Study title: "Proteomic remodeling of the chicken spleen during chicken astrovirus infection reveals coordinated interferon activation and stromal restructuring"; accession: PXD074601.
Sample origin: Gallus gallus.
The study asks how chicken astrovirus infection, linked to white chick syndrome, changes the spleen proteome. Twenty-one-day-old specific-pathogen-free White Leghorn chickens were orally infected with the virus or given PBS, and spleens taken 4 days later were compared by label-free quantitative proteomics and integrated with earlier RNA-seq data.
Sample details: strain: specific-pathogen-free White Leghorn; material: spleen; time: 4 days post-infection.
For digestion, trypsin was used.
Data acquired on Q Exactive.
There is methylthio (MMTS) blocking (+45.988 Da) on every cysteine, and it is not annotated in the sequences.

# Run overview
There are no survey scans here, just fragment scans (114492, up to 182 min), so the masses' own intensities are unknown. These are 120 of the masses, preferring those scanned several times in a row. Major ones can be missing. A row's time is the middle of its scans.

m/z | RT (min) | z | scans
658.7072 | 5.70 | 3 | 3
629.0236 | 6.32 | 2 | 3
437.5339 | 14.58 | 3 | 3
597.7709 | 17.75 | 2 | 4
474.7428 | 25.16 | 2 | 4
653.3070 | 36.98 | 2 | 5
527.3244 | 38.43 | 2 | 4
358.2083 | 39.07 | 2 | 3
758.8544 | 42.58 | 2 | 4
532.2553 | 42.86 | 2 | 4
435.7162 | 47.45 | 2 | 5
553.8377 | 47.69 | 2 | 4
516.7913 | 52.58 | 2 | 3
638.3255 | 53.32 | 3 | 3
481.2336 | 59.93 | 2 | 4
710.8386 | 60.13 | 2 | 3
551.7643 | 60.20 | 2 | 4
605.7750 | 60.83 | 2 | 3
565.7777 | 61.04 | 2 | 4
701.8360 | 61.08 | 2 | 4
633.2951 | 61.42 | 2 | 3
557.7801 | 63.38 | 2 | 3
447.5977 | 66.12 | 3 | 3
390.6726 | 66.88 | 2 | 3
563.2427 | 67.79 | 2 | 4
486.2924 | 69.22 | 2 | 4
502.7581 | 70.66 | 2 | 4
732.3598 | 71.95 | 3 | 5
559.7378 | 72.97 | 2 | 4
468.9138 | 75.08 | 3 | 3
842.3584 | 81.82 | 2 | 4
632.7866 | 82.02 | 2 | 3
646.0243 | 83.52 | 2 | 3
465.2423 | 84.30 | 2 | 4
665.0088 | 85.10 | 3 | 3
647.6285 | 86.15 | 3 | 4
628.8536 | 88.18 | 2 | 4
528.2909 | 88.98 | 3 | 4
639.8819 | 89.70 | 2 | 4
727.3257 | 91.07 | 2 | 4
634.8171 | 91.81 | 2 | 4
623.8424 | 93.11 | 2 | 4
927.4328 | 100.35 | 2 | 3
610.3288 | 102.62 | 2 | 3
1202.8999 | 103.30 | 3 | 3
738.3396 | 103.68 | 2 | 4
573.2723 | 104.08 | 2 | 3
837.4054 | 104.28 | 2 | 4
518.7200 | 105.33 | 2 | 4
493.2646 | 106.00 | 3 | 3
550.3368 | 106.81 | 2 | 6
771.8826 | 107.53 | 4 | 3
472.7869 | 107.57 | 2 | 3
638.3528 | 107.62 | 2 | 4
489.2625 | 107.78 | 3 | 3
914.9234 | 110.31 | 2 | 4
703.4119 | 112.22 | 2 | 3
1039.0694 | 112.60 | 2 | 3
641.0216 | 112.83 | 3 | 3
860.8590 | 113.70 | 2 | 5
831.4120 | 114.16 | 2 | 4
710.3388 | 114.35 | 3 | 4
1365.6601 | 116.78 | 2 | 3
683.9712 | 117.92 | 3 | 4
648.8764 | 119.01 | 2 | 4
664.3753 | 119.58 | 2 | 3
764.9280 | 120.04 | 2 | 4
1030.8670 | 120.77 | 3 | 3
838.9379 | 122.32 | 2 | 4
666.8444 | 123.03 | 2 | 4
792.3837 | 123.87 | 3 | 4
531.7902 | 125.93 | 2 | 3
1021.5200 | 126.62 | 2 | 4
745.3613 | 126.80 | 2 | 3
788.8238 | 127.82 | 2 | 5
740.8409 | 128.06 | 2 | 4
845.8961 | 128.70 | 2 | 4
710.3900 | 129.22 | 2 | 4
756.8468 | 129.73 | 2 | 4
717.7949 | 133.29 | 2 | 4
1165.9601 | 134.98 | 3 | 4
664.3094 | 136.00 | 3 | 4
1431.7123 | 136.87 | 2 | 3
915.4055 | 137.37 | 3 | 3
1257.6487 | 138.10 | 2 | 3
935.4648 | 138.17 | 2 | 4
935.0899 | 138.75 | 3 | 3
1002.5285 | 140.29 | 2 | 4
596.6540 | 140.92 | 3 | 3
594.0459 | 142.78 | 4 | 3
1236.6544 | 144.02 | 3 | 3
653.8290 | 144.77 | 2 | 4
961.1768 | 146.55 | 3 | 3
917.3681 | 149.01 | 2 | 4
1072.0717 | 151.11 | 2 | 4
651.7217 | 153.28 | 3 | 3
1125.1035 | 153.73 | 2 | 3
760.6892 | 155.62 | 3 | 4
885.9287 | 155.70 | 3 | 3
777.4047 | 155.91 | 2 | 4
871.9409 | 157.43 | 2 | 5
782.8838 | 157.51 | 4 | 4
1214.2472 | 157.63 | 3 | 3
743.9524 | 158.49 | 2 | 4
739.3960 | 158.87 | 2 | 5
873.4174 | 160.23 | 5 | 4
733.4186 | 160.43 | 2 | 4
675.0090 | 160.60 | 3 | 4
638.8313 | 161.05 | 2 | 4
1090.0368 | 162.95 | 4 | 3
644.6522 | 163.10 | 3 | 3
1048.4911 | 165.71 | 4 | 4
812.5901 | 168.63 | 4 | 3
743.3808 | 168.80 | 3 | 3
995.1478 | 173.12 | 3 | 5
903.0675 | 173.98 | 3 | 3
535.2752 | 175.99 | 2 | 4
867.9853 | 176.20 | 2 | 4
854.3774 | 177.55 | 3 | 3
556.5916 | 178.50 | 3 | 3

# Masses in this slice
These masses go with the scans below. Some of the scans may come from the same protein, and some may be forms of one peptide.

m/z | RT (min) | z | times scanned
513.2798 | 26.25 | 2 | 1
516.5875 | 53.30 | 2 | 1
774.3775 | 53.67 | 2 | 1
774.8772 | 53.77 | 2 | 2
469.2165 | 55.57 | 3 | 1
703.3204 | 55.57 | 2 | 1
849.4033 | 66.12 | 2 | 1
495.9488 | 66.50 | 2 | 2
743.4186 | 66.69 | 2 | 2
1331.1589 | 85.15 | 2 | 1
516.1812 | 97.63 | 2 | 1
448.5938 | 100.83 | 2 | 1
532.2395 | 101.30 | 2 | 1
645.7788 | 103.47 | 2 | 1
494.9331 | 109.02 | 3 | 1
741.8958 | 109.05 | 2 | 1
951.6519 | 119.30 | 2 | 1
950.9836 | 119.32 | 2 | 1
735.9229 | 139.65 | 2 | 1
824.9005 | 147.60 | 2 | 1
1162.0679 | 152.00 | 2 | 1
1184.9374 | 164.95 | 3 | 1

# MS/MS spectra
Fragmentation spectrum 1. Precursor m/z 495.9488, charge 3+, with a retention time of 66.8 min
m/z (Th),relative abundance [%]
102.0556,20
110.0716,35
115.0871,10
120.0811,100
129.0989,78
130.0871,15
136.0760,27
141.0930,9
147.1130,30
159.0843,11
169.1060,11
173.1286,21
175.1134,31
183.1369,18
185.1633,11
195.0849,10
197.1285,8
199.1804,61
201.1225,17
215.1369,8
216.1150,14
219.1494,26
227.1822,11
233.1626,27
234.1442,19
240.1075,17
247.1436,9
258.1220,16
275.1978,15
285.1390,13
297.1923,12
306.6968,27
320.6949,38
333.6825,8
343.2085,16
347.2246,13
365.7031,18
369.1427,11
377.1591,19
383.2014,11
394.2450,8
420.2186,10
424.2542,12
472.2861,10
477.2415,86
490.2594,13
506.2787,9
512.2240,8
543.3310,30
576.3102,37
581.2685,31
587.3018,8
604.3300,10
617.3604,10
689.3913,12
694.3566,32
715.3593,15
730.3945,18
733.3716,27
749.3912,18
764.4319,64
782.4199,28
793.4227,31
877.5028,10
Peptide call: FVKPAPIEQELSK
Posterior probability: 99%
From: Serine--tRNA ligase, cytoplasmic (RCJMB04_2o24, Q5ZM75)
Peaks accounted for:
| m/z | ion |
|---|---|
| 120.0811 | immonium F |
| 320.6949 | b(6) 2+ |
| 147.1130 | y(1) |
| 543.3310 | b(5) |
| 733.3716 | y(6) |
| 219.1494 | a(2) |
| 102.0556 | immonium E |
| 234.1442 | y(2) |
| 715.3593 | y(6)-H2O |
| 130.0871 | y(1)-NH3 |
| 347.2246 | y(3) |
| 297.1923 | internal-KPA |
| 604.3300 | y(5) |
| 472.2861 | b(4) |
| 247.1436 | b(2) |
| 394.2450 | internal-KPAP |
| 587.3018 | y(5)-NH3 |

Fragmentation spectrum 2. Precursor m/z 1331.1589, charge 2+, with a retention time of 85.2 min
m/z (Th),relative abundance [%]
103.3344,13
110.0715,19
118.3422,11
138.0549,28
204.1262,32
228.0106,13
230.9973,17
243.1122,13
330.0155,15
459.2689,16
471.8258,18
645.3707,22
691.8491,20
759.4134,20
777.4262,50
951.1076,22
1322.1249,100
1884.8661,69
Peptide call: EIGNLLHPSVPISNDEDADNKVER
Posterior probability: 60%
From: Serine--tRNA ligase, cytoplasmic (RCJMB04_2o24, Q5ZM75), if the peptide is right
Peaks accounted for:
| m/z | ion |
|---|---|
| 1884.8661 | y(17) |
| 777.4262 | b(7) |
| 645.3707 | y(5) |
| 759.4134 | b(7)-H2O |
| 110.0715 | immonium H |

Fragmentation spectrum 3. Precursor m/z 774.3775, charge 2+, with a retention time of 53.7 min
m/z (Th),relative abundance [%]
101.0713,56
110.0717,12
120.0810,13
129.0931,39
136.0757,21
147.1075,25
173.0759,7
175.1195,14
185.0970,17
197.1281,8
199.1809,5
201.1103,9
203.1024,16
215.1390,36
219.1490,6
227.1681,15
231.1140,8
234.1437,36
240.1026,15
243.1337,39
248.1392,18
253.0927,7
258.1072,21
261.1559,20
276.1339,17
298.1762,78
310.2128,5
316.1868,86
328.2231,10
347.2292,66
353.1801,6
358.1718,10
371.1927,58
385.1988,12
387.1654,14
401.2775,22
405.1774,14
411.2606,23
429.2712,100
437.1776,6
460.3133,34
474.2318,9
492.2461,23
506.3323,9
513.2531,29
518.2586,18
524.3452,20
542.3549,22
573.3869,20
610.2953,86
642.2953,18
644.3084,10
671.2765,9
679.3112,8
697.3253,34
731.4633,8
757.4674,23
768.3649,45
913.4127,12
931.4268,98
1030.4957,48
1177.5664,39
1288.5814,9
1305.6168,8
Peptide call: IEQFVYASPHDNK
Posterior probability: 99%
From: Serine--tRNA ligase, cytoplasmic (RCJMB04_2o24, Q5ZM75)
Peaks accounted for:
| m/z | ion |
|---|---|
| 931.4268 | y(8) |
| 610.2953 | y(5) |
| 371.1927 | b(3) |
| 101.0713 | immonium Q |
| 1030.4957 | y(9) |
| 768.3649 | y(7) |
| 243.1337 | b(2) |
| 1177.5664 | y(10) |
| 215.1390 | a(2) |
| 697.3253 | y(6) |
| 136.0757 | immonium Y |
| 261.1559 | y(2) |
| 518.2586 | b(4) |
| 405.1774 | internal-EQF |
| 387.1654 | internal-EQF-H2O |
| 120.0810 | immonium F |
| 110.0717 | immonium H |
| 913.4127 | y(8)-H2O |
| 644.3084 | b(11) 2+ |
| 358.1718 | y(3)-H2O |
| 679.3112 | y(6)-H2O |
| 1305.6168 | y(11) |
| 353.1801 | b(3)-H2O |
| 437.1776 | internal-SPHD |

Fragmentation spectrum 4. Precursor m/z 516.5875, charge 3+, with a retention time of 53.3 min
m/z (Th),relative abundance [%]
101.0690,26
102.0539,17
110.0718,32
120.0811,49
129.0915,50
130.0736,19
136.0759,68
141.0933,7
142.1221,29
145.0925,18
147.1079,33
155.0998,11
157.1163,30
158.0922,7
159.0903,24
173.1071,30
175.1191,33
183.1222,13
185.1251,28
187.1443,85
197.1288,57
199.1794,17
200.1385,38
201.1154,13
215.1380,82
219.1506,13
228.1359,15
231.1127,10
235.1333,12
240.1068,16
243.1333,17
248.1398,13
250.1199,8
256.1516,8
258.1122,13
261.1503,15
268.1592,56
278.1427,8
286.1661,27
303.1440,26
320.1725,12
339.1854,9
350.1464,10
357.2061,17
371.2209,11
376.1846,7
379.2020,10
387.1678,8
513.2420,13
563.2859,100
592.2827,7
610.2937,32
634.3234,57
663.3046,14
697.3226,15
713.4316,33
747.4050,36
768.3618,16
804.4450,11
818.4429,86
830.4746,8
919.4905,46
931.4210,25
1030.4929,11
Same neutral mass as scan 3, at another charge and at about the same time. Recurring here: that scan's b(2), y(5), y(6), y(7), y(8) and y(9).
Peptide call: IEQFVYASPHDNK
Posterior probability: 99%
From: Serine--tRNA ligase, cytoplasmic (RCJMB04_2o24, Q5ZM75)
Peaks accounted for:
| m/z | ion |
|---|---|
| 215.1380 | a(2) |
| 136.0759 | immonium Y |
| 120.0811 | immonium F |
| 610.2937 | y(5) |
| 110.0718 | immonium H |
| 931.4210 | y(8) |
| 102.0539 | immonium E |
| 243.1333 | b(2) |
| 768.3618 | y(7) |
| 697.3226 | y(6) |
| 513.2420 | y(4) |
| 1030.4929 | y(9) |
| 350.1464 | internal-PHD |
| 592.2827 | y(5)-H2O |
| 376.1846 | y(3) |

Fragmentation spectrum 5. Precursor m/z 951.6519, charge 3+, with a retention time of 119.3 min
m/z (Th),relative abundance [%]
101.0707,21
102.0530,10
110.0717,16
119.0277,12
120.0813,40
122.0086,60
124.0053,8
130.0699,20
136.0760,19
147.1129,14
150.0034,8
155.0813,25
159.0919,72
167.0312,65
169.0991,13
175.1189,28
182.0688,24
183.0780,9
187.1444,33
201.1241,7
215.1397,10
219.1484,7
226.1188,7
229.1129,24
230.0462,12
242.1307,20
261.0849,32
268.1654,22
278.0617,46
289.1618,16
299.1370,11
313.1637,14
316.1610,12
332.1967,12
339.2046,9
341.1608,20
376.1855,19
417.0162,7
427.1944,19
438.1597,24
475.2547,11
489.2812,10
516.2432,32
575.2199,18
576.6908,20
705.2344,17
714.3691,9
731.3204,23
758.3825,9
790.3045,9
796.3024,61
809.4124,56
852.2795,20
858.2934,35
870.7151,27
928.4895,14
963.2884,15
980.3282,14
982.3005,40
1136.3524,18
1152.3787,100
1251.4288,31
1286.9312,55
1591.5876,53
Peptide call: CQPGSGQCECQPGWVGDQCQHCGGR as its M+3 isotope
Posterior probability: 85%
Close rivals: CQPGSGQ[+0.9840]CECQPGWVGDQCQHCGGR as its M+2 isotope, probability 5%
From: Attractin (ATRN, A0A8V0ZBQ2)
Peaks accounted for, taking the likeliest candidate:
| m/z | ion |
|---|---|
| 1152.3787 | y(10) |
| 159.0919 | immonium W |
| 796.3024 | y(14) 2+ |
| 122.0086 | a(1) |
| 1286.9312 | y(23) 2+ |
| 1591.5876 | y(14) |
| 278.0617 | b(2) |
| 982.3005 | b(9) |
| 858.2934 | y(23) 3+ |
| 1251.4288 | y(11) |
| 175.1189 | y(1) |
| 155.0813 | internal-PG |
| 438.1597 | y(4) |
| 101.0707 | immonium Q |
| 341.1608 | internal-PGW |
| 576.6908 | y(10) 2+ |
| 852.2795 | y(7) |
| 427.1944 | internal-PGSGQ |
| 575.2199 | y(5) |
| 289.1618 | y(3) |
| 110.0717 | immonium H |
| 963.2884 | y(8)-NH3 |
| 980.3282 | y(8) |
| 299.1370 | internal-PGSG |
| 226.1188 | internal-QP |

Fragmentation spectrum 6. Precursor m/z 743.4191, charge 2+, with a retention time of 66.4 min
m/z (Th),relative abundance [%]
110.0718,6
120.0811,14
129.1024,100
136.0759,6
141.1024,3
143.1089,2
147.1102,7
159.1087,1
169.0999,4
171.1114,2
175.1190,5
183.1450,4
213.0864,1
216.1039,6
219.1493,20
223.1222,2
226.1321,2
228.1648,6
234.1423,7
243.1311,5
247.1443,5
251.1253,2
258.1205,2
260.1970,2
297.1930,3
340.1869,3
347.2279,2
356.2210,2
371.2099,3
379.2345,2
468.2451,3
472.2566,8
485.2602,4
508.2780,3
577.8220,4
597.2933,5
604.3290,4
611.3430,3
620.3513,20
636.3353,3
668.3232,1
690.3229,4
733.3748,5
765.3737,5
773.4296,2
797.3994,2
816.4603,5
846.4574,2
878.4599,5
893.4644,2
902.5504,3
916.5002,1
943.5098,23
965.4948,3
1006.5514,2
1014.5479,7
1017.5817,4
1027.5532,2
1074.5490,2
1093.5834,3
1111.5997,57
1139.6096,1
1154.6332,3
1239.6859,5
The same neutral mass as scan 1, at another charge and at about the same time. Recurring here: that scan's b(2), y(1), y(2), y(3), y(5) and y(6).
Peptide call: FVKPAPIEQELSK
Posterior probability: 99%
From: Serine--tRNA ligase, cytoplasmic (RCJMB04_2o24, Q5ZM75)
Peaks accounted for:
| m/z | ion |
|---|---|
| 129.1024 | y(1)-H2O |
| 1111.5997 | y(10) |
| 943.5098 | y(8) |
| 620.3513 | y(11) 2+ |
| 219.1493 | a(2) |
| 120.0811 | immonium F |
| 472.2566 | y(8) 2+ |
| 1014.5479 | y(9) |
| 147.1102 | y(1) |
| 234.1423 | y(2) |
| 1239.6859 | y(11) |
| 247.1443 | b(2) |
| 733.3748 | y(6) |
| 604.3290 | y(5) |
| 611.3430 | y(11)-H2O 2+ |
| 1093.5834 | y(10)-H2O |
| 468.2451 | internal-PIEQ |
| 340.1869 | internal-PIE |
| 297.1930 | internal-KPA |
| 508.2780 | internal-PAPIE |
| 636.3353 | internal-PAPIEQ |
| 379.2345 | internal-PAPI |
| 347.2279 | y(3) |
| 846.4574 | y(7) |
| 1139.6096 | b(10) |

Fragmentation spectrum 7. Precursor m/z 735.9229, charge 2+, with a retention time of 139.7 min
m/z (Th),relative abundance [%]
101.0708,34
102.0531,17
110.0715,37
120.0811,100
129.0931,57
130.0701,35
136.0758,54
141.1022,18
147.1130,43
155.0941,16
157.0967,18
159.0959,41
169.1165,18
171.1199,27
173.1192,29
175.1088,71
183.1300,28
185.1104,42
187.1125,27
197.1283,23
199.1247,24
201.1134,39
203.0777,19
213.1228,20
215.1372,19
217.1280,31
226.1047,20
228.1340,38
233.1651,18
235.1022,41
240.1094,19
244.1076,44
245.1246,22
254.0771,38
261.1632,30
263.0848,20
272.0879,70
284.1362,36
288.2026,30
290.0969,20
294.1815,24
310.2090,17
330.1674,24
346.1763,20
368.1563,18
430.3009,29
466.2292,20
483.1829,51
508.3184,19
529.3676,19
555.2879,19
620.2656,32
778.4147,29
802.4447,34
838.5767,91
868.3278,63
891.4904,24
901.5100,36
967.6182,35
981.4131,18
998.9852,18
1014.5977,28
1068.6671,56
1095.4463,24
Peptide call: DSSLTEPVIVGLLK
Posterior probability: 99%
From: Serine/threonine protein phosphatase 2A regulatory subunit (PPP2R5D, A0A8V0Z7F0)
Peaks accounted for:
| m/z | ion |
|---|---|
| 838.5767 | y(8) |
| 272.0879 | b(3)-H2O |
| 1068.6671 | y(10) |
| 147.1130 | y(1) |
| 967.6182 | y(9) |
| 430.3009 | y(4) |
| 290.0969 | b(3) |
| 529.3676 | y(5) |

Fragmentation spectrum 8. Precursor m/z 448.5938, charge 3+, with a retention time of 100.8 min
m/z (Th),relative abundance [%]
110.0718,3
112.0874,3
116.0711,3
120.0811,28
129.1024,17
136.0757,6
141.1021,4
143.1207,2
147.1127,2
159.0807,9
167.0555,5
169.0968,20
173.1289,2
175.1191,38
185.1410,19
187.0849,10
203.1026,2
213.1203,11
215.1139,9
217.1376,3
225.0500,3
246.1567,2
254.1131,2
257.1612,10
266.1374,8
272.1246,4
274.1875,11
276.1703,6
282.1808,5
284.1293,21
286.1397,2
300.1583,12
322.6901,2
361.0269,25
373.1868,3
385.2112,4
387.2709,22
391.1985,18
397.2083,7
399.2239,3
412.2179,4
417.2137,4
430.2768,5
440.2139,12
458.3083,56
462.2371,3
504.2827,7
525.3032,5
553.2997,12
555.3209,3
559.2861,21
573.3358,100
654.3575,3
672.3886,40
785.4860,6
Peptide call: FKDPALVDALVR
Posterior probability: 99%
From: Serine--tRNA ligase, cytoplasmic (RCJMB04_2o24, Q5ZM75)
Peaks accounted for:
| m/z | ion |
|---|---|
| 573.3358 | y(5) |
| 458.3083 | y(4) |
| 672.3886 | precursor 2+ |
| 175.1191 | y(1) |
| 120.0811 | immonium F |
| 387.2709 | y(3) |
| 559.2861 | b(5) |
| 169.0968 | internal-PA |
| 391.1985 | b(3) |
| 274.1875 | y(2) |
| 257.1612 | y(2)-NH3 |
| 397.2083 | internal-DPAL |
| 276.1703 | b(2) |
| 785.4860 | y(7) |
| 282.1808 | internal-PAL |
| 141.1021 | internal-PA-CO |
| 412.2179 | internal-KDPA |
| 555.3209 | y(5)-H2O |
| 654.3575 | b(6)-H2O |
| 399.2239 | internal-ALVD |
| 373.1868 | b(3)-H2O |
| 112.0874 | immonium R-NH3 |
| 286.1397 | internal-VDA |

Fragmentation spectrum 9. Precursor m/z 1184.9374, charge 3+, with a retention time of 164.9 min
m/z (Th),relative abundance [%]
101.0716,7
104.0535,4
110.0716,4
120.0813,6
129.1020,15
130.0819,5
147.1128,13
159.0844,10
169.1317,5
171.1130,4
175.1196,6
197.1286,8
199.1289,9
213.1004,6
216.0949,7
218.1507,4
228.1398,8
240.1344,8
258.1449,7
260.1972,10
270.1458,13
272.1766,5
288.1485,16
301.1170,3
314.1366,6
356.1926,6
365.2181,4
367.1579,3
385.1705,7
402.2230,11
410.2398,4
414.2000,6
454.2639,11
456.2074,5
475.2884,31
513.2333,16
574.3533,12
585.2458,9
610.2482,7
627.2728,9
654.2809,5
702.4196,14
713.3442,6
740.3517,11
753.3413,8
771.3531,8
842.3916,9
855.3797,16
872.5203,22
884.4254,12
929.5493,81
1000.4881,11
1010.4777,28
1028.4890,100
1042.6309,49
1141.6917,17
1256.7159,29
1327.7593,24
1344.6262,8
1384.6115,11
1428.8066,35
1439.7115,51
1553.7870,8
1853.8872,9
Peptide call: KEPVGSDESVPESAQNLDELTADVLGGLQVSQIK
Posterior probability: 99%
From: Serine--tRNA ligase, cytoplasmic (RCJMB04_2o24, Q5ZM75)
Peaks accounted for:
| m/z | ion |
|---|---|
| 1028.4890 | b(10) |
| 929.5493 | y(9) |
| 1042.6309 | y(10) |
| 1428.8066 | y(14) |
| 475.2884 | y(4) |
| 1256.7159 | y(12) |
| 1010.4777 | b(10)-H2O |
| 1327.7593 | y(13) |
| 872.5203 | y(8) |
| 1141.6917 | y(11) |
| 513.2333 | internal-PESAQ |
| 129.1020 | y(1)-H2O |
| 702.4196 | y(6) |
| 147.1128 | y(1) |
| 574.3533 | y(5) |
| 884.4254 | b(17) 2+ |
| 1000.4881 | a(10) |
| 454.2639 | b(4) |
| 260.1972 | y(2) |
| 842.3916 | b(8) |
| 627.2728 | internal-PESAQN |
| 240.1344 | b(2)-H2O |
| 197.1286 | internal-PV |
| 101.0716 | immonium Q |
| 385.1705 | internal-PESA |
| 258.1449 | b(2) |
| 713.3442 | b(7) |
| 314.1366 | internal-PES |
| 356.1926 | internal-QNL |
| 456.2074 | b(9)-H2O 2+ |
| 169.1317 | internal-PV-CO |
| 171.1130 | internal-LG |

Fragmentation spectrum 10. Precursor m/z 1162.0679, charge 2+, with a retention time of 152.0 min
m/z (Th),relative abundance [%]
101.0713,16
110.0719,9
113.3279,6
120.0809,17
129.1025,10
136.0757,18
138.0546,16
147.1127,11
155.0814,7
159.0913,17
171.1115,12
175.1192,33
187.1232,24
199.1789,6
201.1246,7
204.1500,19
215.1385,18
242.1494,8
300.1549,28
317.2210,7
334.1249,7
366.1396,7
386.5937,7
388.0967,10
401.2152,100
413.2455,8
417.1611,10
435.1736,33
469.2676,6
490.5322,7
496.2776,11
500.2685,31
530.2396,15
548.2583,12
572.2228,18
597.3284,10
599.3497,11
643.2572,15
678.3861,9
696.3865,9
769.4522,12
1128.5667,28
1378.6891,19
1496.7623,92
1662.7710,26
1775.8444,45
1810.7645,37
Peptide call: TICAILENYQTEEGIVVPER
Posterior probability: 90%
From: Serine--tRNA ligase, cytoplasmic (RCJMB04_2o24, Q5ZM75)
Peaks accounted for:
| m/z | ion |
|---|---|
| 401.2152 | y(3) |
| 435.1736 | b(4) |
| 175.1192 | y(1) |
| 300.1549 | internal-EGI |
| 215.1385 | b(2) |
| 136.0757 | immonium Y |
| 101.0713 | immonium Q |
| 530.2396 | b(5)-H2O |
| 769.4522 | y(7) |
| 548.2583 | b(5) |
| 599.3497 | y(5) |
| 417.1611 | b(4)-H2O |
| 334.1249 | internal-ICA |

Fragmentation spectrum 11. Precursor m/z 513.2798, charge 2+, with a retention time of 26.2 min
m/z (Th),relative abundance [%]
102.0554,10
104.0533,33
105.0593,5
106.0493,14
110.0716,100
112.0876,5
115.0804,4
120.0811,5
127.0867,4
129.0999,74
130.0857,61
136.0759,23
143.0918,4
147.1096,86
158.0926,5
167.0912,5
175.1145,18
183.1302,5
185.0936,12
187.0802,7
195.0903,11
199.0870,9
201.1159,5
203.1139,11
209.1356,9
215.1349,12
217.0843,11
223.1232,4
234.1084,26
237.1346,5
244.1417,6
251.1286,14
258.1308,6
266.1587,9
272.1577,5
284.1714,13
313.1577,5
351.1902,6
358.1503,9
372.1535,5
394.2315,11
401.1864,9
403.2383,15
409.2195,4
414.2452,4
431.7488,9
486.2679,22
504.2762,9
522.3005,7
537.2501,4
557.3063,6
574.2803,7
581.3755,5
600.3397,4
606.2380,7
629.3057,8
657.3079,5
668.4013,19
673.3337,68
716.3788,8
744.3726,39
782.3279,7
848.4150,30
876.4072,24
Peptide call: YGHSLALHK
Posterior probability: 99%
From: Attractin (ATRN, A0A8V0ZBQ2)
Peaks accounted for:
| m/z | ion |
|---|---|
| 110.0716 | immonium H |
| 130.0857 | y(1)-NH3 |
| 136.0759 | immonium Y |
| 668.4013 | y(6) |
| 403.2383 | y(7) 2+ |
| 284.1714 | y(2) |
| 394.2315 | y(7)-H2O 2+ |
| 431.7488 | y(8) 2+ |
| 504.2762 | precursor-H2O 2+ |
| 266.1587 | y(2)-H2O |
| 358.1503 | b(3) |
| 629.3057 | b(6) |
| 272.1577 | internal-SLA |
| 581.3755 | y(5) |
| 409.2195 | internal-HSLA |

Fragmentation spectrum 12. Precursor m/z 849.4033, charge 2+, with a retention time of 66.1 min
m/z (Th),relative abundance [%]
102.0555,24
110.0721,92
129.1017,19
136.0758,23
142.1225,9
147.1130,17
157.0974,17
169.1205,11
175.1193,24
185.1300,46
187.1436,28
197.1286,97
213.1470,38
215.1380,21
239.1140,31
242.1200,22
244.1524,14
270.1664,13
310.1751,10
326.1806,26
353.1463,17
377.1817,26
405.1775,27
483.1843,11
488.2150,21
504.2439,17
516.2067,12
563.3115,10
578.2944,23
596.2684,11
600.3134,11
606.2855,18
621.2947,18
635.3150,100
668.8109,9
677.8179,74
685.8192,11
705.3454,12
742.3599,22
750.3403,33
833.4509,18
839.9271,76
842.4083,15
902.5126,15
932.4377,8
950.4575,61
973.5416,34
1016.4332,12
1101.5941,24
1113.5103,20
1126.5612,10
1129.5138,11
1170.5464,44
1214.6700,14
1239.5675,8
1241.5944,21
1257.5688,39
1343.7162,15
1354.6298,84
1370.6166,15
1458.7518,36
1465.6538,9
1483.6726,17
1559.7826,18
Peptide call: LTEPSGYVTDGPGNYK
Posterior probability: 99%
From: Attractin (ATRN, A0A8V0ZBQ2)
Peaks accounted for:
| m/z | ion |
|---|---|
| 635.3150 | y(6) |
| 197.1286 | b(2)-H2O |
| 1354.6298 | y(13) |
| 677.8179 | y(13) 2+ |
| 950.4575 | y(9) |
| 1170.5464 | y(11) |
| 1257.5688 | y(12) |
| 750.3403 | y(7) |
| 187.1436 | a(2) |
| 405.1775 | internal-PSGY |
| 102.0555 | immonium E |
| 578.2944 | y(5) |
| 136.0758 | immonium Y |
| 215.1380 | b(2) |
| 1113.5103 | y(10) |
| 129.1017 | y(1)-H2O |
| 1483.6726 | y(14) |
| 147.1130 | y(1) |
| 504.2439 | internal-PSGYV |
| 1370.6166 | b(14)-H2O |
| 310.1751 | y(2) |
| 668.8109 | y(13)-H2O 2+ |
| 1465.6538 | y(14)-H2O |
| 1239.5675 | y(12)-H2O |

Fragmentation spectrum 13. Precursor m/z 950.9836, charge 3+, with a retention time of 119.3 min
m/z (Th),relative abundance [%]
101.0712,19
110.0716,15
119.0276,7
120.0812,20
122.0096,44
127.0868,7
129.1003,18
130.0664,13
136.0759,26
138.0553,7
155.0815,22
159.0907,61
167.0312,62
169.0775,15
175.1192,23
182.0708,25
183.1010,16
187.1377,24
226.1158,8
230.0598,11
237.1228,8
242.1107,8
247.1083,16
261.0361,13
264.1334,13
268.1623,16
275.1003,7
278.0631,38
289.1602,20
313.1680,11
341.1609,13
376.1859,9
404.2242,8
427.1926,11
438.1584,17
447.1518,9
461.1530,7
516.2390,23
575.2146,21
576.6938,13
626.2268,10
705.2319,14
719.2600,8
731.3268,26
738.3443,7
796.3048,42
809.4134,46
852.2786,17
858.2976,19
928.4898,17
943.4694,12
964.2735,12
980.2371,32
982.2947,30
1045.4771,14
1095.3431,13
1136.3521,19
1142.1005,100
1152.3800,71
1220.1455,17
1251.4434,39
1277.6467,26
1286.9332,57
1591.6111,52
Peptide call: CQPGSGQCECQPGWVGDQCQHCGGR as its M+1 isotope
Posterior probability: 98%
From: Attractin (ATRN, A0A8V0ZBQ2)
Peaks accounted for:
| m/z | ion |
|---|---|
| 1152.3800 | y(10) |
| 159.0907 | immonium W |
| 1286.9332 | y(23) 2+ |
| 1591.6111 | y(14) |
| 122.0096 | a(1) |
| 796.3048 | y(14) 2+ |
| 1251.4434 | y(11) |
| 278.0631 | b(2) |
| 982.2947 | b(9) |
| 175.1192 | y(1) |
| 155.0815 | internal-PG |
| 575.2146 | y(5) |
| 289.1602 | y(3) |
| 101.0712 | immonium Q |
| 858.2976 | y(23) 3+ |
| 852.2786 | y(7) |
| 438.1584 | y(4) |
| 110.0716 | immonium H |
| 1095.3431 | y(9) |
| 261.0361 | b(2)-NH3 |
| 341.1609 | internal-PGW |
| 576.6938 | y(10) 2+ |
| 964.2735 | b(9)-H2O |
| 427.1926 | internal-PGSGQ |
| 626.2268 | y(11) 2+ |
| 719.2600 | y(12) 2+ |
| 127.0868 | internal-PG-CO |

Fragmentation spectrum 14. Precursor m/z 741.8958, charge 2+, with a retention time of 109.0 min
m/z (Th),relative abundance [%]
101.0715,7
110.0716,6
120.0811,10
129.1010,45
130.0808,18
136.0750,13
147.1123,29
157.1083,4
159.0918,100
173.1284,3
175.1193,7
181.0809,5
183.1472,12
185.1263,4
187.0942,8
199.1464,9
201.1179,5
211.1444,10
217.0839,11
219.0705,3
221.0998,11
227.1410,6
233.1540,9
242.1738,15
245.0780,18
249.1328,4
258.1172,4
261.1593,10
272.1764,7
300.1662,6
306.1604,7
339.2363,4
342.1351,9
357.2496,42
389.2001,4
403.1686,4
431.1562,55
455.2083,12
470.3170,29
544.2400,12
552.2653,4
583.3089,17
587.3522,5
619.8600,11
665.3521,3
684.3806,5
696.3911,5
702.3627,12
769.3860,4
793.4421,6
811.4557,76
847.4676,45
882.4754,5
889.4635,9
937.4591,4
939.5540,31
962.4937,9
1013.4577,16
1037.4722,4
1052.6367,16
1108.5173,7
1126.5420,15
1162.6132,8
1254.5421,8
Peptide call: DEWLKPEDLPIK
Posterior probability: 99%
From: Serine--tRNA ligase, cytoplasmic (RCJMB04_2o24, Q5ZM75)
Peaks accounted for:
| m/z | ion |
|---|---|
| 159.0918 | immonium W |
| 811.4557 | y(7) |
| 431.1562 | b(3) |
| 129.1010 | y(1)-H2O |
| 357.2496 | y(3) |
| 939.5540 | y(8) |
| 147.1123 | y(1) |
| 245.0780 | b(2) |
| 1013.4577 | b(8) |
| 1052.6367 | y(9) |
| 1126.5420 | b(9) |
| 183.1472 | internal-LP-CO |
| 544.2400 | b(4) |
| 619.8600 | y(10) 2+ |
| 217.0839 | a(2) |
| 211.1444 | internal-LP |
| 793.4421 | y(7)-H2O |
| 684.3806 | y(11) 2+ |
| 696.3911 | y(6)-H2O |
| 339.2363 | y(3)-H2O |
| 552.2653 | internal-PEDLP |
| 769.3860 | b(6) |
| 665.3521 | internal-PEDLPI |

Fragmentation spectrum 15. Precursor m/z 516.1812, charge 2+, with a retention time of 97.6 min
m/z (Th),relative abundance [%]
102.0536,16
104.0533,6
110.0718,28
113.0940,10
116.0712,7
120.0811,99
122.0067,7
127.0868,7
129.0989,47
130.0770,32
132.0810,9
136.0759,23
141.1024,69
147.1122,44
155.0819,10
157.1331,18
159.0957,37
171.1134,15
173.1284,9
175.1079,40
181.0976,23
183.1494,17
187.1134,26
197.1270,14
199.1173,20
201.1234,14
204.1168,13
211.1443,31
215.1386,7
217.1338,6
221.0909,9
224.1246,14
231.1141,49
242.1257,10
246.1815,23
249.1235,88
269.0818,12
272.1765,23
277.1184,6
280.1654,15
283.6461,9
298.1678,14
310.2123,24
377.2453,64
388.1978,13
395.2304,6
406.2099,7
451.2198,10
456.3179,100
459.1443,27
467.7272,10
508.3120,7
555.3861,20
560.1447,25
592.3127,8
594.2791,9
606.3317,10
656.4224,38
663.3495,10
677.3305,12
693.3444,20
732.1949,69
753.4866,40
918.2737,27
Peptide call: IWGDCSCR
Posterior probability: 90%
From: Serine--tRNA ligase, cytoplasmic (RCJMB04_2o24, Q5ZM75)
Peaks accounted for:
| m/z | ion |
|---|---|
| 732.1949 | y(6) |
| 918.2737 | y(7) |
| 560.1447 | y(4) |
| 272.1765 | a(2) |

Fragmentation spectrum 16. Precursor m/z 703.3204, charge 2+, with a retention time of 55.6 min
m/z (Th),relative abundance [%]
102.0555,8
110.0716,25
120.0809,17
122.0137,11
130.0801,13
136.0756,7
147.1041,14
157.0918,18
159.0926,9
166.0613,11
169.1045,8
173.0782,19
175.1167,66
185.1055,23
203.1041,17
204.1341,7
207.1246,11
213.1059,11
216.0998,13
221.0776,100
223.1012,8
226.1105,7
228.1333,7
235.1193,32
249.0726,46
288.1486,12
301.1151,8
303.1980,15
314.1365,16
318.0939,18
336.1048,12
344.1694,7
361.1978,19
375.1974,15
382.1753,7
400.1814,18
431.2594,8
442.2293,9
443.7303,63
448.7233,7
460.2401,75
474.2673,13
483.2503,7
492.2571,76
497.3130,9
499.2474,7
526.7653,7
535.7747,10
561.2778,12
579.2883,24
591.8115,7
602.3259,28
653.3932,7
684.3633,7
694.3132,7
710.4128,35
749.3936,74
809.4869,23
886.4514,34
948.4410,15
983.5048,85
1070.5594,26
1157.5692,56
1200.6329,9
Peptide call: CVSSPHFQVAER
Posterior probability: 99%
From: Serine/threonine protein phosphatase 2A regulatory subunit (PPP2R5D, A0A8V0Z7F0)
Peaks accounted for:
| m/z | ion |
|---|---|
| 221.0776 | a(2) |
| 983.5048 | y(8) |
| 492.2571 | y(8) 2+ |
| 749.3936 | y(6) |
| 175.1167 | y(1) |
| 443.7303 | y(7) 2+ |
| 1157.5692 | y(10) |
| 249.0726 | b(2) |
| 886.4514 | y(7) |
| 235.1193 | internal-PH |
| 602.3259 | y(5) |
| 110.0716 | immonium H |
| 579.2883 | y(10) 2+ |
| 318.0939 | b(3)-H2O |
| 120.0809 | immonium F |
| 375.1974 | y(3) |
| 474.2673 | y(4) |
| 336.1048 | b(3) |
| 207.1246 | internal-PH-CO |
| 535.7747 | y(9) 2+ |
| 102.0555 | immonium E |
| 694.3132 | precursor-H2O 2+ |
| 228.1333 | internal-QV |
| 526.7653 | y(9)-H2O 2+ |
| 483.2503 | y(8)-H2O 2+ |

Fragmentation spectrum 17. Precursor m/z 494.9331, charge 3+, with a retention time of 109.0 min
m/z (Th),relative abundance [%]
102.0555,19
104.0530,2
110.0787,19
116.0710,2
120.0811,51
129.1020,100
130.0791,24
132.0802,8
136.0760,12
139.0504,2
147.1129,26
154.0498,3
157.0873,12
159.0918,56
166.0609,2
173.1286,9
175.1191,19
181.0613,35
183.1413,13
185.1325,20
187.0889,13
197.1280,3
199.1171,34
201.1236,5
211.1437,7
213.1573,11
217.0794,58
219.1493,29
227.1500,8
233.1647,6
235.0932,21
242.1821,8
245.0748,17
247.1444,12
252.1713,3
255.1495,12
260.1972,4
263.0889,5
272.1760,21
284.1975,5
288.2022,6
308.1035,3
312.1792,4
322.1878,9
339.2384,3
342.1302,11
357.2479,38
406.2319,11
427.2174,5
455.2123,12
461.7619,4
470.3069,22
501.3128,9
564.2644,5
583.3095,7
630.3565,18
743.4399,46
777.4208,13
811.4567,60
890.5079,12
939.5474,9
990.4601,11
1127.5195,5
Same neutral mass as scan 14, at another charge and at about the same time. Shared peaks include scan 14's b(2), y(1), y(3), y(7) and y(8).
Peptide call: DEWLKPEDLPIK
Posterior probability: 99%
From: Serine--tRNA ligase, cytoplasmic (RCJMB04_2o24, Q5ZM75)
Peaks accounted for:
| m/z | ion |
|---|---|
| 129.1020 | y(1)-H2O |
| 811.4567 | y(7) |
| 217.0794 | a(2) |
| 159.0918 | immonium W |
| 357.2479 | y(3) |
| 147.1129 | y(1) |
| 102.0555 | immonium E |
| 245.0748 | b(2) |
| 455.2123 | internal-PEDL |
| 342.1302 | internal-PED |
| 406.2319 | y(7) 2+ |
| 939.5474 | y(8) |
| 260.1972 | y(2) |
| 461.7619 | y(8)-NH3 2+ |
| 339.2384 | y(3)-H2O |
Probably mixed in: VFLENVIR/2 at m/z 495.29, with y(1) 175.1191, b(2) 247.1444, y(2) 288.2022, y(4) 501.3128, y(5) 630.3565, y(6) 743.4399, y(7) 890.5079

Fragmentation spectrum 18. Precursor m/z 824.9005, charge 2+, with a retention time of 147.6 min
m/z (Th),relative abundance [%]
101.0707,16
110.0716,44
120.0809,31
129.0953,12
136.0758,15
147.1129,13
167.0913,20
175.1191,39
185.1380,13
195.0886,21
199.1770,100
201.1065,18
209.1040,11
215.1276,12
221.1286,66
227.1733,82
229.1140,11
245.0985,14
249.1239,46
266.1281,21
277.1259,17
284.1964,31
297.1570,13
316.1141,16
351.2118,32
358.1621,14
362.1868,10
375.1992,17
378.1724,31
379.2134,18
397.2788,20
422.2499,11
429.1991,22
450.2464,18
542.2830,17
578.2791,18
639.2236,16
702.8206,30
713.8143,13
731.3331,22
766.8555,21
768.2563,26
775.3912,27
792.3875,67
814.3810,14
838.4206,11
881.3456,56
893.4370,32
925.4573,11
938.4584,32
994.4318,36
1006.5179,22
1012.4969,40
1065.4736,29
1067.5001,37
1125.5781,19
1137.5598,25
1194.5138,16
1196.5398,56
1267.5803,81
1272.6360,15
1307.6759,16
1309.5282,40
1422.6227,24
Peptide call: LLIDEAILECDAER
Posterior probability: 99%
From: Serine--tRNA ligase, cytoplasmic (RCJMB04_2o24, Q5ZM75)
Peaks accounted for:
| m/z | ion |
|---|---|
| 199.1770 | a(2) |
| 227.1733 | b(2) |
| 881.3456 | y(7) |
| 1309.5282 | y(11) |
| 175.1191 | y(1) |
| 994.4318 | y(8) |
| 702.8206 | y(12)-H2O 2+ |
| 1065.4736 | y(9) |
| 768.2563 | y(6) |
| 1422.6227 | y(12) |
| 429.1991 | internal-IDEA |
| 375.1992 | y(3) |
| 316.1141 | internal-DEA |
| 639.2236 | y(5) |
| 1194.5138 | y(10) |
| 358.1621 | internal-IDE |
Probably mixed in: IAGHAEEYGAETLER/2 at m/z 823.39, with b(5) 450.2464, y(7) 775.3912, y(8) 938.4584, y(9) 1067.5001, y(10) 1196.5398, y(11) 1267.5803

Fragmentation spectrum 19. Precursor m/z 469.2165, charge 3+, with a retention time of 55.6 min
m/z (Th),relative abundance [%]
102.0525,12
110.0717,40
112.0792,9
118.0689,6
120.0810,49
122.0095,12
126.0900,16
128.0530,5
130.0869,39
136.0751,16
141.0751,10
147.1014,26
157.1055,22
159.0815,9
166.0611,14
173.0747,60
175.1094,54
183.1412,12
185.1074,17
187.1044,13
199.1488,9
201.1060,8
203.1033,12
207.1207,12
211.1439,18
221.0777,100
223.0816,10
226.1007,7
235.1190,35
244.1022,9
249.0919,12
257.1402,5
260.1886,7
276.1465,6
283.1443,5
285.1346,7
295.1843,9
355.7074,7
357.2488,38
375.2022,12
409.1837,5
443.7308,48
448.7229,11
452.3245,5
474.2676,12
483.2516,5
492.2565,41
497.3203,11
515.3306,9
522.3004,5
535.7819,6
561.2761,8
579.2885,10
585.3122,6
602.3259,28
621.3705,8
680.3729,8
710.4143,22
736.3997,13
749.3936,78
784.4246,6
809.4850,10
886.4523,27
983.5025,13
The same neutral mass as scan 16, in a different charge state and at about the same time. Recurring here: that scan's y(4), y(5), y(6), y(7), y(7) 2+, y(8), y(8) 2+ and y(10) 2+.
Peptide call: CVSSPHFQVAER
Posterior probability: 99%
From: Serine/threonine protein phosphatase 2A regulatory subunit (PPP2R5D, A0A8V0Z7F0)
Peaks accounted for:
| m/z | ion |
|---|---|
| 221.0777 | a(2) |
| 749.3936 | y(6) |
| 120.0810 | immonium F |
| 443.7308 | y(7) 2+ |
| 492.2565 | y(8) 2+ |
| 110.0717 | immonium H |
| 235.1190 | internal-PH |
| 602.3259 | y(5) |
| 886.4523 | y(7) |
| 983.5025 | y(8) |
| 474.2676 | y(4) |
| 122.0095 | a(1) |
| 375.2022 | y(3) |
| 579.2885 | y(10) 2+ |
| 285.1346 | internal-HF |
| 409.1837 | internal-SSPH |
| 483.2516 | y(8)-H2O 2+ |
| 257.1402 | internal-HF-CO |

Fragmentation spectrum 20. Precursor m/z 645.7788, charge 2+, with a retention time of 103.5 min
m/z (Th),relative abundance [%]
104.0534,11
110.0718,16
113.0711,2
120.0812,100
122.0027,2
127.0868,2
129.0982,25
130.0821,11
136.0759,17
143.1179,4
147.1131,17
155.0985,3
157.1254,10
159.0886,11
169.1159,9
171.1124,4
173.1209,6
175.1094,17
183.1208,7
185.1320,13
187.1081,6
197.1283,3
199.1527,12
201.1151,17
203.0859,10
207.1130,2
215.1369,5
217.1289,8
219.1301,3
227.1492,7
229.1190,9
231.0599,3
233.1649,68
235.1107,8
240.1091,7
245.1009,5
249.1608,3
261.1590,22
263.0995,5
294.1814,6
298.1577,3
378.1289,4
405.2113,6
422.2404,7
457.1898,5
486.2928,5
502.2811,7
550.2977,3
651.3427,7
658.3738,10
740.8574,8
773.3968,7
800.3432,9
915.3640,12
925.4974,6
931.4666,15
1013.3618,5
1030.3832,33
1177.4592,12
Peptide call: LFDDCTQQFK
Posterior probability: 99%
From: a variant or close relative of Serine/threonine protein phosphatase 2A regulatory subunit (PPP2R5D, A0A8V0Z7F0)
Peaks accounted for:
| m/z | ion |
|---|---|
| 120.0812 | immonium F |
| 233.1649 | a(2) |
| 1030.3832 | y(8) |
| 261.1590 | b(2) |
| 147.1131 | y(1) |
| 915.3640 | y(7) |
| 1177.4592 | y(9) |
| 800.3432 | y(6) |
| 651.3427 | y(5) |
| 422.2404 | y(3) |
| 405.2113 | y(3)-NH3 |
| 294.1814 | y(2) |
| 1013.3618 | y(8)-NH3 |
| 378.1289 | internal-FDD |
| 550.2977 | y(4) |
| 231.0599 | internal-DD |

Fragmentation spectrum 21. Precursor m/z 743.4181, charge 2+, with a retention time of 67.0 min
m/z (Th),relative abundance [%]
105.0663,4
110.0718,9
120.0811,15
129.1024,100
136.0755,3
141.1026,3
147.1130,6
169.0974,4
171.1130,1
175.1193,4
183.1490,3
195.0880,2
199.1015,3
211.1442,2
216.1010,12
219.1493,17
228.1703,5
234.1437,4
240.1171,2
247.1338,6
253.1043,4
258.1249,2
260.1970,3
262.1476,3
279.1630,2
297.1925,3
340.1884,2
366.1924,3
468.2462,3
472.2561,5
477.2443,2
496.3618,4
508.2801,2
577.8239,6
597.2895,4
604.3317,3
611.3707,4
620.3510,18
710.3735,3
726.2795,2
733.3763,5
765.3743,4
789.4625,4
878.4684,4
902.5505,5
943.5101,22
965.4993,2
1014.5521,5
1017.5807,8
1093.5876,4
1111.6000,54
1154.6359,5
The same precursor as scan 6. The peaks in common include that scan's y(2), y(5), y(6), y(8), y(8) 2+, y(9), y(10) and y(11) 2+.
Peptide call: FVKPAPIEQELSK
Posterior probability: 99%
From: Serine--tRNA ligase, cytoplasmic (RCJMB04_2o24, Q5ZM75)
Peaks accounted for:
| m/z | ion |
|---|---|
| 129.1024 | y(1)-H2O |
| 1111.6000 | y(10) |
| 943.5101 | y(8) |
| 620.3510 | y(11) 2+ |
| 219.1493 | a(2) |
| 120.0811 | immonium F |
| 147.1130 | y(1) |
| 733.3763 | y(6) |
| 472.2561 | y(8) 2+ |
| 1014.5521 | y(9) |
| 234.1437 | y(2) |
| 1093.5876 | y(10)-H2O |
| 597.2895 | internal-PIEQE |
| 604.3317 | y(5) |
| 710.3735 | internal-PIEQEL |
| 297.1925 | internal-KPA |
| 468.2462 | internal-PIEQ |
| 508.2801 | internal-PAPIE |
| 340.1884 | internal-PIE |

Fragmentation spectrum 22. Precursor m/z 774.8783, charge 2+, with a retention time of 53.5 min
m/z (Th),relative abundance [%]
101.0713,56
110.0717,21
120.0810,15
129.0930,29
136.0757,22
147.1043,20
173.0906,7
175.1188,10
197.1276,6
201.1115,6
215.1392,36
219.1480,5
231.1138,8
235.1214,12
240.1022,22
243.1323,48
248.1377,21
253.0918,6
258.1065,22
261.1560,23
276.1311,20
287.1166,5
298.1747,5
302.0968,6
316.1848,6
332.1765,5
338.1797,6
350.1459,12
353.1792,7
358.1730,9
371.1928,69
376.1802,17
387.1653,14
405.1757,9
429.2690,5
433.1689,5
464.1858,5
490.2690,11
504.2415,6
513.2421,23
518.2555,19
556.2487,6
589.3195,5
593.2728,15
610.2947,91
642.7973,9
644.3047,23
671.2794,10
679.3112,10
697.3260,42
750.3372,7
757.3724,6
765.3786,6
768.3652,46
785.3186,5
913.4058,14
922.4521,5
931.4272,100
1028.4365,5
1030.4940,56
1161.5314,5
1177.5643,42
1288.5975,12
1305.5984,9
Peptide call: IEQFVYASPHDNK as its M+1 isotope
Posterior probability: 99%
From: Serine--tRNA ligase, cytoplasmic (RCJMB04_2o24, Q5ZM75)
Peaks accounted for:
| m/z | ion |
|---|---|
| 931.4272 | y(8) |
| 610.2947 | y(5) |
| 371.1928 | b(3) |
| 101.0713 | immonium Q |
| 1030.4940 | y(9) |
| 243.1323 | b(2) |
| 768.3652 | y(7) |
| 1177.5643 | y(10) |
| 697.3260 | y(6) |
| 215.1392 | a(2) |
| 644.3047 | b(11) 2+ |
| 513.2421 | y(4) |
| 261.1560 | y(2) |
| 258.1065 | internal-EQ |
| 136.0757 | immonium Y |
| 110.0717 | immonium H |
| 376.1802 | y(3) |
| 593.2728 | y(5)-NH3 |
| 120.0810 | immonium F |
| 387.1653 | internal-EQF-H2O |
| 235.1214 | internal-PH |
| 350.1459 | internal-PHD |
| 1288.5975 | y(11)-NH3 |
| 679.3112 | y(6)-H2O |
| 358.1730 | y(3)-H2O |
| 405.1757 | internal-EQF |
| 353.1792 | b(3)-H2O |
| 765.3786 | precursor-H2O 2+ |
| 253.0918 | internal-HD |
| 504.2415 | internal-EQFV |
| 464.1858 | internal-PHDN |

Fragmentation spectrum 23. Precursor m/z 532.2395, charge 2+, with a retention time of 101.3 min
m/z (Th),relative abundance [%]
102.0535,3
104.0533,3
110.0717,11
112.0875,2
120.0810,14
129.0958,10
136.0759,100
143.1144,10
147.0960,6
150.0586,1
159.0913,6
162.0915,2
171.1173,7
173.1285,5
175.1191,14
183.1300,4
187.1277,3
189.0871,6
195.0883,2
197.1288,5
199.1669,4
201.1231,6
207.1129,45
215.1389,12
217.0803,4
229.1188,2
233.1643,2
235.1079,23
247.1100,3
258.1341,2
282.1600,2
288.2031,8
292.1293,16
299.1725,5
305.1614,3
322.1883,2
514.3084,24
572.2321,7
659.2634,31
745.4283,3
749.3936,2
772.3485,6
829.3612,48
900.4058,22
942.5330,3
Peptide call: YAGLSTCFR
Posterior probability: 99%
From: Serine--tRNA ligase, cytoplasmic (RCJMB04_2o24, Q5ZM75)
Peaks accounted for:
| m/z | ion |
|---|---|
| 136.0759 | immonium Y |
| 207.1129 | a(2) |
| 659.2634 | y(5) |
| 235.1079 | b(2) |
| 900.4058 | y(8) |
| 292.1293 | b(3) |
| 175.1191 | y(1) |
| 120.0810 | immonium F |
| 572.2321 | y(4) |
| 189.0871 | internal-ST |
| 772.3485 | y(6) |
| 201.1231 | internal-LS |
| 173.1285 | internal-LS-CO |
| 305.1614 | y(2)-NH3 |
| 322.1883 | y(2) |
| 112.0875 | immonium R-NH3 |

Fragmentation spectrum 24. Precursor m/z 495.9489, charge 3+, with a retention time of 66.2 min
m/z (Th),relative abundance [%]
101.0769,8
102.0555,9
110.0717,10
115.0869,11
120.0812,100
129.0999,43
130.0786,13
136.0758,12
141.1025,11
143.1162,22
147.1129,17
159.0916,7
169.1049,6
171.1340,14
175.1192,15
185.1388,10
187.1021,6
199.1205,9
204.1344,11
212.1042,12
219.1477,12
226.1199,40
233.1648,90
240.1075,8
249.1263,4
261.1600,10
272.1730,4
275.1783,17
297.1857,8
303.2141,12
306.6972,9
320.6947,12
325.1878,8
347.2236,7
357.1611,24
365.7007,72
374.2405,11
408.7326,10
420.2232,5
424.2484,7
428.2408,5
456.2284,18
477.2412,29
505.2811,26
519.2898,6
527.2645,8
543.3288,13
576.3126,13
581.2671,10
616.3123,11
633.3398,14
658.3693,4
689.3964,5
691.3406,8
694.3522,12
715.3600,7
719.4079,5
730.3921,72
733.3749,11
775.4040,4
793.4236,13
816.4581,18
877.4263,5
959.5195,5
The same precursor as scan 1. Shared peaks include that scan's b(5), b(6) 2+, y(1) and y(6).
Peptide call: FVKPAPIEQELSK
Posterior probability: 90%
From: Serine--tRNA ligase, cytoplasmic (RCJMB04_2o24, Q5ZM75)
Peaks accounted for:
| m/z | ion |
|---|---|
| 120.0812 | immonium F |
| 147.1129 | y(1) |
| 543.3288 | b(5) |
| 320.6947 | b(6) 2+ |
| 219.1477 | a(2) |
| 733.3749 | y(6) |
| 102.0555 | immonium E |
| 715.3600 | y(6)-H2O |

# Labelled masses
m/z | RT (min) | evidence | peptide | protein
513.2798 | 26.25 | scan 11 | YGHSLALHK | ATRN
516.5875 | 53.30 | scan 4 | IEQFVYASPHDNK | Serine--tRNA ligase, cytoplasmic (Q5ZM75)
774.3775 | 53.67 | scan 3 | IEQFVYASPHDNK | Serine--tRNA ligase, cytoplasmic (Q5ZM75)
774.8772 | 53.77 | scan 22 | IEQFVYASPHDNK as its M+1 isotope | Serine--tRNA ligase, cytoplasmic (Q5ZM75)
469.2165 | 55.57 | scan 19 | CVSSPHFQVAER | PPP2R5D
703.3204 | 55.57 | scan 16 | CVSSPHFQVAER | PPP2R5D
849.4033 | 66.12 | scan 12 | LTEPSGYVTDGPGNYK | ATRN
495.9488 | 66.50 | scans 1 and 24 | FVKPAPIEQELSK | Serine--tRNA ligase, cytoplasmic (Q5ZM75)
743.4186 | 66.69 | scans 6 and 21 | FVKPAPIEQELSK | Serine--tRNA ligase, cytoplasmic (Q5ZM75)
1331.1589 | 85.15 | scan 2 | EIGNLLHPSVPISNDEDADNKVER (uncertain) | Serine--tRNA ligase, cytoplasmic (Q5ZM75), if the peptide is right
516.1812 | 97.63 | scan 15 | IWGDCSCR | Serine--tRNA ligase, cytoplasmic (Q5ZM75)
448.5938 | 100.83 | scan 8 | FKDPALVDALVR | Serine--tRNA ligase, cytoplasmic (Q5ZM75)
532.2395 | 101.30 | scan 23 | YAGLSTCFR | Serine--tRNA ligase, cytoplasmic (Q5ZM75)
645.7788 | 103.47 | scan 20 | LFDDCTQQFK | a variant or close relative of PPP2R5D
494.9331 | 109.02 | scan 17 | DEWLKPEDLPIK | Serine--tRNA ligase, cytoplasmic (Q5ZM75)
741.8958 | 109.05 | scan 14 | DEWLKPEDLPIK | Serine--tRNA ligase, cytoplasmic (Q5ZM75)
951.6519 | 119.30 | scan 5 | CQPGSGQCECQPGWVGDQCQHCGGR as its M+3 isotope | ATRN
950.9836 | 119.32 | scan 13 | CQPGSGQCECQPGWVGDQCQHCGGR as its M+1 isotope | ATRN
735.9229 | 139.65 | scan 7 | DSSLTEPVIVGLLK | PPP2R5D
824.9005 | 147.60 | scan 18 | LLIDEAILECDAER | Serine--tRNA ligase, cytoplasmic (Q5ZM75)
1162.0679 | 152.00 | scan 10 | TICAILENYQTEEGIVVPER | Serine--tRNA ligase, cytoplasmic (Q5ZM75)
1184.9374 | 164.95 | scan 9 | KEPVGSDESVPESAQNLDELTADVLGGLQVSQIK | Serine--tRNA ligase, cytoplasmic (Q5ZM75)

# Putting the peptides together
- Scans 1, 3, 4, 6, 8, 9, 10, 14, 15, 17, 18, 21, 22, 23 and 24: 9 peptides of Serine--tRNA ligase, cytoplasmic (RCJMB04_2o24, Q5ZM75). These scans cover residues 27-38, 71-104, 108-121, 158-165, 282-302, 324-336, 436-455 and 470-482 of its 514 residues. Scan 2 may belong here too.
- Scans 5, 11, 12 and 13: 3 peptides of Attractin (ATRN, A0A8V0ZBQ2). These scans cover residues 91-115, 118-133 and 373-381 of its 1405 residues.
- Scans 7, 16, 19 and 20: 3 peptides of Serine/threonine protein phosphatase 2A regulatory subunit (PPP2R5D, A0A8V0Z7F0) or of its close relatives.